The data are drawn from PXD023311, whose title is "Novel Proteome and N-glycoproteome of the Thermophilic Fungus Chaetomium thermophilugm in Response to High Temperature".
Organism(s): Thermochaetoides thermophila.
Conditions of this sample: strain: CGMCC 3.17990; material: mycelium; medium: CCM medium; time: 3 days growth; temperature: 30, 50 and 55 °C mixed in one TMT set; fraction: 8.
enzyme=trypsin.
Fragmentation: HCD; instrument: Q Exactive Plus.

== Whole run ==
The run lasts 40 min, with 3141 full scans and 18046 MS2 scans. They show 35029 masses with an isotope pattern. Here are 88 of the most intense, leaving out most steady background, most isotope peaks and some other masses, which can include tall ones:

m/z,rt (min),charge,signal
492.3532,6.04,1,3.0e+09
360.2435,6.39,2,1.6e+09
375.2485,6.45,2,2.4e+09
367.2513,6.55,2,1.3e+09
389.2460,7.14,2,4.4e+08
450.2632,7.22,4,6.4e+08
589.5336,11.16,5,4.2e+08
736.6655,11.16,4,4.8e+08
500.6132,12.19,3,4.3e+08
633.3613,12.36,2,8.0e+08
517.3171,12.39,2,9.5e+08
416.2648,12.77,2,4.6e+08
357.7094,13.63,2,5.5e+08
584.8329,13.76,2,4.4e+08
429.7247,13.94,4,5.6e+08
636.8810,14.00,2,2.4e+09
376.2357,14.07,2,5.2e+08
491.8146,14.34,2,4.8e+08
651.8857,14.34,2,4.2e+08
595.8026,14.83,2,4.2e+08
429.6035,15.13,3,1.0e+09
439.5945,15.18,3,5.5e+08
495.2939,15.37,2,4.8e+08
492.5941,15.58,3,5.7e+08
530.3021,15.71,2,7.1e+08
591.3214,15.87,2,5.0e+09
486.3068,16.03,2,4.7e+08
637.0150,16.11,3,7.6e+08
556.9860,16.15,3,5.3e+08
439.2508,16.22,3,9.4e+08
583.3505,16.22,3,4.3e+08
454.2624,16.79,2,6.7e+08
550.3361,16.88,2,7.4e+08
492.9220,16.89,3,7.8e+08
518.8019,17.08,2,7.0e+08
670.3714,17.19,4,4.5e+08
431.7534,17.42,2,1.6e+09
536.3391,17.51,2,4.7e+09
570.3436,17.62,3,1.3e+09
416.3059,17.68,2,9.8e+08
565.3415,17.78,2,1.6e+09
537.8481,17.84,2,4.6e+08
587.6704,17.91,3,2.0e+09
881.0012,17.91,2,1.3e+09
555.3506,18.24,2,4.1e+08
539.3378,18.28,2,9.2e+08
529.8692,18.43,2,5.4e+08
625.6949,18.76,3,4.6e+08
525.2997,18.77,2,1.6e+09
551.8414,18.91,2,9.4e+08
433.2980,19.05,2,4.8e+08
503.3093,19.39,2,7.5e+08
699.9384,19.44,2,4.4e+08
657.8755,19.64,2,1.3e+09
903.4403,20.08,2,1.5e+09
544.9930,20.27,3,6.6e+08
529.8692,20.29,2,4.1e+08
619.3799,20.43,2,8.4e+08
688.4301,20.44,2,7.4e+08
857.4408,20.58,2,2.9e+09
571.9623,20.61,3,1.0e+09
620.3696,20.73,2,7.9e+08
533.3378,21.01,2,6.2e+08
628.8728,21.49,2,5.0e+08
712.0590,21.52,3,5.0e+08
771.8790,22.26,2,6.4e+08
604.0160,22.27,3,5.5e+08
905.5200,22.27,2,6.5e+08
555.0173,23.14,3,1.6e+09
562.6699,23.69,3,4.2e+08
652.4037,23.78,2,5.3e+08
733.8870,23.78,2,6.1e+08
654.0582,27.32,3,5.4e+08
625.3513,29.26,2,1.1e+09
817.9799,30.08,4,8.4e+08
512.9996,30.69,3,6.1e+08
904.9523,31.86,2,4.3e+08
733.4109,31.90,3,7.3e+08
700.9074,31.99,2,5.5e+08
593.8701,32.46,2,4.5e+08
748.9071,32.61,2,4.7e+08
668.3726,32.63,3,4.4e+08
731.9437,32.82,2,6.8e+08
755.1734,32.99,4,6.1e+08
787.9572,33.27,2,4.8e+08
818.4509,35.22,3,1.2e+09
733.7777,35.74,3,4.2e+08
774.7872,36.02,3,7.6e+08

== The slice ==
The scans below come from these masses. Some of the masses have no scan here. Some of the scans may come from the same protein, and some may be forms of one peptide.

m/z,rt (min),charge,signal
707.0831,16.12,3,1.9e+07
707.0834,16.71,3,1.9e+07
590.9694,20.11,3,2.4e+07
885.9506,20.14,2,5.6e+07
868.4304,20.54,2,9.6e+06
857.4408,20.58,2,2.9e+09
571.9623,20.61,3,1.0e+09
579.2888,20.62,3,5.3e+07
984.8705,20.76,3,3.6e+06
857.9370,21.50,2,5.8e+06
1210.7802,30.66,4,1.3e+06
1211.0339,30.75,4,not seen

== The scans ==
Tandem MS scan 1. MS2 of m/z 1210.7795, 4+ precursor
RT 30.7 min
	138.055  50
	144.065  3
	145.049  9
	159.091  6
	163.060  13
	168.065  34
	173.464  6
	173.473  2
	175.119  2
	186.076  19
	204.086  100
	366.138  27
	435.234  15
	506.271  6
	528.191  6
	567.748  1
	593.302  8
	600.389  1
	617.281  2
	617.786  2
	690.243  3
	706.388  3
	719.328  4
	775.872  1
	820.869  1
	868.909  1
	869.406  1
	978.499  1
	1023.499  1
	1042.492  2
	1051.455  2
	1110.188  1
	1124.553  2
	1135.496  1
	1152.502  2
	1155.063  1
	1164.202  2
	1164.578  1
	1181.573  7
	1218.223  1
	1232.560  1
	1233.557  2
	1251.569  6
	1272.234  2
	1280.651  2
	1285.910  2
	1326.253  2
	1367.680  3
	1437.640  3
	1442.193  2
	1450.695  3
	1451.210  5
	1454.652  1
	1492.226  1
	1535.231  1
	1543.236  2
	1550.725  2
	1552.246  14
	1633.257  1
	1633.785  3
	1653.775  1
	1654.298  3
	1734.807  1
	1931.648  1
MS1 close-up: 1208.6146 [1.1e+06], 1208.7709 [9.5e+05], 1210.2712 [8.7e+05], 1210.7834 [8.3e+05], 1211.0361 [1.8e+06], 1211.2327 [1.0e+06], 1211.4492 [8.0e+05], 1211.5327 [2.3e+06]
Annotation: 175.119 (y1 +R), 435.234 (y3 +PY), 506.271 (y4 +A), 593.302 (y5 +S), 706.388 (y6 +I), 978.499 (y9 +GTN), 719.328 (b4), 138.055 (oxonium HexNAc fragment), 144.065 (oxonium HexNAc fragment), 168.065 (oxonium HexNAc-2H2O), 186.076 (oxonium HexNAc-H2O), 204.086 (oxonium HexNAc), 366.138 (oxonium HexHexNAc), 528.191 (oxonium Hex2HexNAc), 1450.695 (Y1^2), 1552.246 (Y2^2), 1633.257 (Y3^2), 159.091 (immonium W)
Best match: (+229.16)-NNC(+57.02)TETVWLWSVGTNISAPYR with an N-glycan of about 2143 Da, composition not settled - 90%

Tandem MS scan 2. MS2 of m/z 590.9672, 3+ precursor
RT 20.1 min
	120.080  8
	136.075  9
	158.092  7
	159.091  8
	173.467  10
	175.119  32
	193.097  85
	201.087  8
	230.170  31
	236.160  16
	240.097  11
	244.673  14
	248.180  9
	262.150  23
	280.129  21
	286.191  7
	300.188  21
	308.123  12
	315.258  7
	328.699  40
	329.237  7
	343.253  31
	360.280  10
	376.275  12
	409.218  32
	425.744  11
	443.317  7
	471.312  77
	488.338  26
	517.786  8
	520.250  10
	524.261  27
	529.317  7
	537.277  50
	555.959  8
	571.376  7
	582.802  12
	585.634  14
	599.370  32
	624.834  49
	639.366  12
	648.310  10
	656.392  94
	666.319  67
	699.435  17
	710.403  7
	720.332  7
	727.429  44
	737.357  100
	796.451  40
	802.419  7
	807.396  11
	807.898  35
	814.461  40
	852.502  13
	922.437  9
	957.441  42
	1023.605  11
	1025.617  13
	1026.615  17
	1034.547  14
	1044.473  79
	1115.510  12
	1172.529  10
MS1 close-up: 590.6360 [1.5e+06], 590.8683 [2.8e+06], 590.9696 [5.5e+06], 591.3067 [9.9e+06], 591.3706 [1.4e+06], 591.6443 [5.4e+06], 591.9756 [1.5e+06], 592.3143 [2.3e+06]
Annotation: -
Best match: none found

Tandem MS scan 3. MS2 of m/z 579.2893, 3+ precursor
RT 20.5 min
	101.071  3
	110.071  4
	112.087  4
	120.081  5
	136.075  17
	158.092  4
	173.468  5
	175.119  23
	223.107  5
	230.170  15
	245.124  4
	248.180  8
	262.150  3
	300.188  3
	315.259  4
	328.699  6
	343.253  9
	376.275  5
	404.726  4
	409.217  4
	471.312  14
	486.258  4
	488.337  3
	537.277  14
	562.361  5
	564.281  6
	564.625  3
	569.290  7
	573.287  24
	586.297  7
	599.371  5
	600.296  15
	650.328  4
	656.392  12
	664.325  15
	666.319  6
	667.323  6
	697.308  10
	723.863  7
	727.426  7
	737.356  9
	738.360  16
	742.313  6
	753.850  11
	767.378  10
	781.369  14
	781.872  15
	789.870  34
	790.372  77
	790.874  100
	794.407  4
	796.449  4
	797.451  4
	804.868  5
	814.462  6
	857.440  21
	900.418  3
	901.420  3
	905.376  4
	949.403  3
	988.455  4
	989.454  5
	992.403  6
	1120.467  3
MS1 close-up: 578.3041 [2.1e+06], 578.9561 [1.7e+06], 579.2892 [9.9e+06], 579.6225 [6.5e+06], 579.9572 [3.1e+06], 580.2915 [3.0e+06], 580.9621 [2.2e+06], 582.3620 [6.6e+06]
Annotation: -
Best match: no reliable match

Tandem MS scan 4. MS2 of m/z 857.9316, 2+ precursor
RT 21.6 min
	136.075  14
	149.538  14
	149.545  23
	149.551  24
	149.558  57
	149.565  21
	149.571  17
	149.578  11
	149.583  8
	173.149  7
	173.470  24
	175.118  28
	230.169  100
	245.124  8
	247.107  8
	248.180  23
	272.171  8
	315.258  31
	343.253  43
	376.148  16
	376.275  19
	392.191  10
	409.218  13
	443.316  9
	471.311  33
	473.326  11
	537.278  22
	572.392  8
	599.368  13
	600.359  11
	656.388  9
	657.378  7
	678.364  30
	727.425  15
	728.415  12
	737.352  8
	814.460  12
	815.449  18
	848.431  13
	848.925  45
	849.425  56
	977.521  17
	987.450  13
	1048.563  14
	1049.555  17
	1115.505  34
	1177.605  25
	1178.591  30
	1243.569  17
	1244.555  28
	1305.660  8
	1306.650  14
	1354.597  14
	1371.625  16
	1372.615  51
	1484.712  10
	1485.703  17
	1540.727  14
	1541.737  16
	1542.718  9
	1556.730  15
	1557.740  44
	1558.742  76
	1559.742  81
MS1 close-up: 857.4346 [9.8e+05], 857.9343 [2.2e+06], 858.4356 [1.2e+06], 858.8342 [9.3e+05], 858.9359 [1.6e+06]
Annotation: 175.118 (y1 +R), 409.218 (y3 +FS), 537.278 (y4 +Q), 737.352 (y6 +AE), 987.450 (y8 +SY), 1115.505 (y10 +GA), 1244.555 (y11 +Q(+0.98)), 1372.615 (y12 +Q), 343.253 (b1 +(+229.16)-L), 471.311 (b2 +Q), 600.359 (b3 +Q(+0.98)), 657.378 (b4 +G), 728.415 (b5 +A), 815.449 (b6 +S), 1049.555 (b8 +YA), 1178.591 (b9 +E), 1306.650 (b10 +Q), 1540.727 (b12 +FS), 245.124 (y2-NH3), 392.191 (y3-NH3), 1354.597 (y12-H2O), 315.258 (a1), 443.316 (a2), 848.925 (prec-H2O^2), 849.425 (prec-NH3^2), 136.075 (immonium Y), 230.169 (whole tag), 1541.737 (b12 isotope)
Best match: (+229.16)-LQQ(+0.98)GASYAEQFSR - 70%; else (+229.16)-LQQGASYAEQFSR as its M+1 isotope - 25%

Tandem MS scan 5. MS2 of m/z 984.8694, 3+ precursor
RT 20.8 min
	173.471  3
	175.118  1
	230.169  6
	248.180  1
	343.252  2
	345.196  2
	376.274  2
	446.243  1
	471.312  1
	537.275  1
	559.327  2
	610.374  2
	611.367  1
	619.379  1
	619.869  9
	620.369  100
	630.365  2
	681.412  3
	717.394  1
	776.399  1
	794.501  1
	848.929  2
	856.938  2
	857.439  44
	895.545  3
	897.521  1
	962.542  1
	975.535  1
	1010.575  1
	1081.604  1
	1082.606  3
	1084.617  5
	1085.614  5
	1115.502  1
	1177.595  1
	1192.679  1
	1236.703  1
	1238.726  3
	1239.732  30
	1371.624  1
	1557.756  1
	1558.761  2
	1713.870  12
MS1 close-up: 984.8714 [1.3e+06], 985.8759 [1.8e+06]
Annotation: 376.274 (y1 +K(+229.16)), 343.252 (b1 +(+229.16)-L), 471.312 (b2 +Q), 1177.595 (b9), 848.929 (b13^2), 1238.726 (y10-H2O), 1239.732 (y10-NH3), 619.869 (y10-H2O^2), 620.369 (y10-NH3^2), 230.169 (whole tag)
Best match: (+229.16)-LQQGASYAEQ(+0.98)FSRDPITGGRALK(+229.16) - 15%; else (+229.16)-LQQGASYAEQFSRDPITGGRALK(+229.16) as its M+1 isotope - 10%; else something unlisted - 75%

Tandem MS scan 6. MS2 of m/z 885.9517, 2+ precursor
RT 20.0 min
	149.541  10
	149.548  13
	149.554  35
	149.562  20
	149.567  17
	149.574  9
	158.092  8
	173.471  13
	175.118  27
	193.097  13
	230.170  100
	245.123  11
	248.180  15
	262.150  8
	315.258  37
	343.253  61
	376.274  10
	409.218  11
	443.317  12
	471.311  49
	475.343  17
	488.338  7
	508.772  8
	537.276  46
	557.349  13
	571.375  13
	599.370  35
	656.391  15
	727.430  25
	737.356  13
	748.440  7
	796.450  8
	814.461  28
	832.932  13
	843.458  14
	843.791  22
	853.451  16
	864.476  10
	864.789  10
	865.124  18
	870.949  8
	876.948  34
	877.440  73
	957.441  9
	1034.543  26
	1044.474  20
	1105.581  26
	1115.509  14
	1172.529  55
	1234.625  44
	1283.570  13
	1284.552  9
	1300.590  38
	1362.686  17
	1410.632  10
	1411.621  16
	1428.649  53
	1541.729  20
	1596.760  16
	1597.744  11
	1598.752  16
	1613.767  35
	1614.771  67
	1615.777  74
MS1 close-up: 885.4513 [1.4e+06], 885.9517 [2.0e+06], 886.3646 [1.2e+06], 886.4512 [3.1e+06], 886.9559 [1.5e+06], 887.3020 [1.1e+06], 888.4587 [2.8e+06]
Annotation: -
Best match: unknown

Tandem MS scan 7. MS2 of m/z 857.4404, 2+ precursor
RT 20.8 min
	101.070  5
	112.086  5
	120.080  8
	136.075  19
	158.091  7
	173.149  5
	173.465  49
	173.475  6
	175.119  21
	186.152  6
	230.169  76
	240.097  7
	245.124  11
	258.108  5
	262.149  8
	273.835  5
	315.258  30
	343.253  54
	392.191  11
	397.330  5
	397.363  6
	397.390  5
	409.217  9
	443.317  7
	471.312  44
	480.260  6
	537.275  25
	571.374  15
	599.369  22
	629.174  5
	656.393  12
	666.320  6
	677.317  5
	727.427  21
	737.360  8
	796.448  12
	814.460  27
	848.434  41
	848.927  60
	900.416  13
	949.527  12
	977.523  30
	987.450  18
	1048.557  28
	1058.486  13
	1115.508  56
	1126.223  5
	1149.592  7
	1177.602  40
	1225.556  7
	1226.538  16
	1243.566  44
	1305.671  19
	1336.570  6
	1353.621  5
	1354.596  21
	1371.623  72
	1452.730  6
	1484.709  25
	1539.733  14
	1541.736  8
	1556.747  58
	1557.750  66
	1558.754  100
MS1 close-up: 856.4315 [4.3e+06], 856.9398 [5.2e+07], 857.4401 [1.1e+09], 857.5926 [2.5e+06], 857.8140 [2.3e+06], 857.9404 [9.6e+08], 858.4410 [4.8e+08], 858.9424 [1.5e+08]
Annotation: 175.119 (y1 +R), 262.149 (y2 +S), 409.217 (y3 +F), 537.275 (y4 +Q), 666.320 (y5 +E), 737.360 (y6 +A), 900.416 (y7 +Y), 987.450 (y8 +S), 1058.486 (y9 +A), 1115.508 (y10 +G), 1243.566 (y11 +Q), 1371.623 (y12 +Q), 343.253 (b1 +(+229.16)-L), 471.312 (b2 +Q), 599.369 (b3 +Q), 656.393 (b4 +G), 727.427 (b5 +A), 814.460 (b6 +S), 977.523 (b7 +Y), 1048.557 (b8 +A), 1177.602 (b9 +E), 1305.671 (b10 +Q), 1452.730 (b11 +F), 158.091 (y1-NH3), 245.124 (y2-NH3), 392.191 (y3-NH3), 1225.556 (y11-H2O), 1226.538 (y11-NH3), 1353.621 (y12-H2O), 1354.596 (y12-NH3), 677.317 (y12-H2O^2), 796.448 (b6-H2O), 315.258 (a1), 443.317 (a2), 571.374 (a3), 949.527 (a7), 848.434 (prec-H2O^2), 848.927 (prec-NH3^2), 240.097 (int(EQ-H2O)), 258.108 (int(EQ)), 101.070 (immonium Q), 112.086 (immonium R-NH3), 120.080 (immonium F), 136.075 (immonium Y), 230.169 (whole tag)
Best match: (+229.16)-LQQGASYAEQFSR - 99%

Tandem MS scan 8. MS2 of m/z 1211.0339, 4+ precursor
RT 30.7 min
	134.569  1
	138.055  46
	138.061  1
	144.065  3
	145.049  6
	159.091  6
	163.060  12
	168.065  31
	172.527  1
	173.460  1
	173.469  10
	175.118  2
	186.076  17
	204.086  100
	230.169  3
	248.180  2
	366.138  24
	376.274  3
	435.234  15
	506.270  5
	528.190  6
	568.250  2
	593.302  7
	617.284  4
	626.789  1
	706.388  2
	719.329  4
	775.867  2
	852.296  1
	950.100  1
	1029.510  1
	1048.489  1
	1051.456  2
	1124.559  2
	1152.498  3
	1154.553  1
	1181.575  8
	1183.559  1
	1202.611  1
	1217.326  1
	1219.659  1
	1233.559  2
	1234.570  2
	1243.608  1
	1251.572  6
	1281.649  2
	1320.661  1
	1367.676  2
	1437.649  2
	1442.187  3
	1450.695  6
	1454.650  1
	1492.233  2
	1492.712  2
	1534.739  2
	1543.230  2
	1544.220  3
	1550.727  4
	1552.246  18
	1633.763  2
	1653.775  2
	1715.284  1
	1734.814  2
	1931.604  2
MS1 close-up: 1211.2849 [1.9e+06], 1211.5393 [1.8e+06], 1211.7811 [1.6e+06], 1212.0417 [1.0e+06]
Annotation: 175.118 (y1 +R), 435.234 (y3 +PY), 506.270 (y4 +A), 593.302 (y5 +S), 706.388 (y6 +I), 719.329 (b4), 1048.489 (b7 +ETV), 1234.570 (b8 +W), 138.055 (oxonium HexNAc fragment), 144.065 (oxonium HexNAc fragment), 168.065 (oxonium HexNAc-2H2O), 186.076 (oxonium HexNAc-H2O), 204.086 (oxonium HexNAc), 366.138 (oxonium HexHexNAc), 528.190 (oxonium Hex2HexNAc), 1450.695 (Y1^2), 1552.246 (Y2^2), 159.091 (immonium W), 230.169 (whole tag)
Best match: (+229.16)-NNC(+57.02)TETVWLWSVGTNISAPYR with an N-glycan of about 2143 Da, composition not settled, taking the precursor as the M+1 isotope peak - 90%

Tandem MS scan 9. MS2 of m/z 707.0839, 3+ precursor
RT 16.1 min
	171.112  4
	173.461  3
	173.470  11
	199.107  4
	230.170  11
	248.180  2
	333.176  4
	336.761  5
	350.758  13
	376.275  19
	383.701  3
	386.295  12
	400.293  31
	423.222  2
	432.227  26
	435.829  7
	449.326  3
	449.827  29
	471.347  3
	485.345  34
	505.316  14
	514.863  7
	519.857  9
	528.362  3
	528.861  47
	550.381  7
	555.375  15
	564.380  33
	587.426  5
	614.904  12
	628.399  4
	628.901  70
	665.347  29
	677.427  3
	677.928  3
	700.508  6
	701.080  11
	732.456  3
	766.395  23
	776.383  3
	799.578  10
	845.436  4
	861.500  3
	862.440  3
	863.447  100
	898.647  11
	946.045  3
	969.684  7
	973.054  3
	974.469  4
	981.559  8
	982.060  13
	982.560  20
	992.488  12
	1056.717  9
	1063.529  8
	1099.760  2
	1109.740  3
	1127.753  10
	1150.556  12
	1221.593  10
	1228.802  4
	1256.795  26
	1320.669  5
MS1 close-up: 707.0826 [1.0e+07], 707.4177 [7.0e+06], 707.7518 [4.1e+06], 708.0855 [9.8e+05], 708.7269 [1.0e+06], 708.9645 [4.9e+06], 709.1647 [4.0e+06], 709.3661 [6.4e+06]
Annotation: 376.275 (y1 +K(+229.16)), 505.316 (y2 +Q(+0.98)), 665.347 (y3 +C(+57.02)), 333.176 (y3^2), 766.395 (y4 +T), 383.701 (y4^2), 863.447 (y5 +P), 432.227 (y5^2), 992.488 (y6 +E), 1063.529 (y7 +A), 1150.556 (y8 +S), 1221.593 (y9 +A), 1320.669 (y10 +V), 587.426 (b1 +(+229.16)-K(+229.16)), 700.508 (b2 +L), 350.758 (b2^2), 799.578 (b3 +V), 400.293 (b3^2), 898.647 (b4 +V), 449.827 (b4^2), 969.684 (b5 +A), 485.345 (b5^2), 1056.717 (b6 +S), 528.861 (b6^2), 1127.753 (b7 +A), 564.380 (b7^2), 1256.795 (b8 +E), 628.901 (b8^2), 677.427 (b9^2 +P), 845.436 (y5-H2O), 423.222 (y5-H2O^2), 519.857 (b6-H2O^2), 1109.740 (b7-H2O), 555.375 (b7-H2O^2), 1099.760 (a7), 1228.802 (a8), 701.080 (prec-H2O^3), 171.112 (int(VA)), 199.107 (int(PT)), 230.170 (whole tag), 677.928 (b9^2 isotope)
Best match: (+229.16)-K(+229.16)LVVASAEPTC(+57.02)Q(+0.98)K(+229.16) - 99%

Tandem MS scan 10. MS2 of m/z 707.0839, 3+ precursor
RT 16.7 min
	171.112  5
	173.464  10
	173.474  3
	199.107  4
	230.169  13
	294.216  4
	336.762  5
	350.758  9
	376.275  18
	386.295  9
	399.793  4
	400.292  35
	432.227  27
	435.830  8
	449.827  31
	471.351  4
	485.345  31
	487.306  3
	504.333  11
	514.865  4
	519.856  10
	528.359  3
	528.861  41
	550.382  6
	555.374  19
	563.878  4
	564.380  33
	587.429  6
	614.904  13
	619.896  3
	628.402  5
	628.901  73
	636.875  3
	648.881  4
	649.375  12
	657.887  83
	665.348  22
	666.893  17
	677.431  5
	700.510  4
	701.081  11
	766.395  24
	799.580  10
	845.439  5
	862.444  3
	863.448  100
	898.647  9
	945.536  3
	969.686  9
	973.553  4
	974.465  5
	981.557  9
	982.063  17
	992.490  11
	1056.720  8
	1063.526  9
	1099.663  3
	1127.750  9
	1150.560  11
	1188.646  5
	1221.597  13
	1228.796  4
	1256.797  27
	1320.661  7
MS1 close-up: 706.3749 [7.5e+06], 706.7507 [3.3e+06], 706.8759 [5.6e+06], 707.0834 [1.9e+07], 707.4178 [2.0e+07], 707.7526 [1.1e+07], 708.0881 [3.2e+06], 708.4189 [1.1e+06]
Same precursor as scan 9. Recurring here: that scan's y4, y5, y5^2, y6, y7, y8, y9 and y10.
Annotation: 376.275 (y1 +K(+229.16)), 665.348 (y3 +C(+57.02)Q(+0.98)), 766.395 (y4 +T), 863.448 (y5 +P), 432.227 (y5^2), 992.490 (y6 +E), 1063.526 (y7 +A), 1150.560 (y8 +S), 1221.597 (y9 +A), 1320.661 (y10 +V), 587.429 (b1 +(+229.16)-K(+229.16)), 294.216 (b1^2), 700.510 (b2 +L), 350.758 (b2^2), 799.580 (b3 +V), 400.292 (b3^2), 898.647 (b4 +V), 449.827 (b4^2), 969.686 (b5 +A), 485.345 (b5^2), 1056.720 (b6 +S), 528.861 (b6^2), 1127.750 (b7 +A), 564.380 (b7^2), 1256.797 (b8 +E), 628.901 (b8^2), 677.431 (b9^2 +P), 487.306 (y2-H2O), 845.439 (y5-H2O), 519.856 (b6-H2O^2), 555.374 (b7-H2O^2), 619.896 (b8-H2O^2), 1228.796 (a8), 701.081 (prec-H2O^3), 171.112 (int(VA)), 199.107 (int(PT)), 230.169 (whole tag)
Best match: (+229.16)-K(+229.16)LVVASAEPTC(+57.02)Q(+0.98)K(+229.16) - 98%

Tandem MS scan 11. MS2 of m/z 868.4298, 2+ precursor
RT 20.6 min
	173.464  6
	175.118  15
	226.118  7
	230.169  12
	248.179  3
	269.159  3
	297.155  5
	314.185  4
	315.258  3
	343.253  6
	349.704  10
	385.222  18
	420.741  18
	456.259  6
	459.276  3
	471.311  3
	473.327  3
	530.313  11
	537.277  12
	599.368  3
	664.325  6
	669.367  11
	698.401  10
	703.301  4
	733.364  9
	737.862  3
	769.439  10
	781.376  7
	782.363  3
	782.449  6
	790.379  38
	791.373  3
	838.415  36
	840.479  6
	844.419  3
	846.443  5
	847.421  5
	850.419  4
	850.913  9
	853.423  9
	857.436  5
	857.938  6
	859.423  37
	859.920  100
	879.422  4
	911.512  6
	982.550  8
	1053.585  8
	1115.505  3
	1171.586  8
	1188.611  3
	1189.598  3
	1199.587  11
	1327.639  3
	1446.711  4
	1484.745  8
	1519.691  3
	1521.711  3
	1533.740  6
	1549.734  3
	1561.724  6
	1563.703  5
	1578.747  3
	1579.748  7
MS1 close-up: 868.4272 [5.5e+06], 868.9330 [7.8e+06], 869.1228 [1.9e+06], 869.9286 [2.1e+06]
Against scan 7, the neutral mass is about 21.98 Da heavier. Shared peaks include that scan's b1, b2, b3, y1 and y4. Shifted by that mass: scan 7's b9 to 1199.587, b10 to 1327.639.
Annotation: 175.118 (y1 +R), 537.277 (y4 +QFS), 343.253 (b1 +(+229.16)-L), 471.311 (b2 +Q), 599.368 (b3 +Q), 1199.587 (b9), 1327.639 (b10 +Q), 315.258 (a1), 1171.586 (a9), 859.423 (prec-H2O^2), 859.920 (prec-NH3^2), 230.169 (whole tag)
Best match: (+229.16)-LQQGASYAEQFSR with a sodium ion in place of a proton (+21.982 Da); the site is not settled - 50%; else something unlisted - 50%

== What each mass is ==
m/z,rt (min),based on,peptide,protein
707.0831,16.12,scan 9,(+229.16)-K(+229.16)LVVASAEPTC(+57.02)Q(+0.98)K(+229.16),Bys1 family protein (G0S763)
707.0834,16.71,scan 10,(+229.16)-K(+229.16)LVVASAEPTC(+57.02)Q(+0.98)K(+229.16),Bys1 family protein (G0S763)
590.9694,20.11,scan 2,unknown,-
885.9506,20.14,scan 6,unknown,-
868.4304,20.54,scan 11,"(+229.16)-LQQGASYAEQFSR, carrying a sodium ion in place of a proton (+21.982 Da) at an undetermined site (uncertain)","Bys1 family protein (G0S763), if the peptide is right"
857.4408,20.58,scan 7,(+229.16)-LQQGASYAEQFSR,Bys1 family protein (G0S763)
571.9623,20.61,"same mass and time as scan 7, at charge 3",(+229.16)-LQQGASYAEQFSR,Bys1 family protein (G0S763)
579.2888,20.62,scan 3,unknown,-
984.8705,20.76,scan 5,(+229.16)-LQQGASYAEQ(+0.98)FSRDPITGGRALK(+229.16) (only a guess),"Bys1 family protein (G0S763), if the peptide is right"
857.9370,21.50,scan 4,(+229.16)-LQQ(+0.98)GASYAEQFSR (uncertain),Bys1 family protein (G0S763)
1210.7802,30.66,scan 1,(+229.16)-NNC(+57.02)TETVWLWSVGTNISAPYR carrying about 2143 Da of N-glycan of unsettled composition,Bys1 family protein (G0S763)
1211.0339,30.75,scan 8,"(+229.16)-NNC(+57.02)TETVWLWSVGTNISAPYR, glycosylated (about 2143 Da of glycan, composition uncertain), taking the precursor as the M+1 isotope peak",Bys1 family protein (G0S763)

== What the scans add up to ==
- Scans 1, 4, 7, 8, 9 and 10: 3 peptides of Bys1 family protein (CTHT_0027570, G0S763, Chaetomium thermophilum). These scans cover residues 27-60 and 113-125 of its 155 residues. Scans 5 and 11 may belong here too.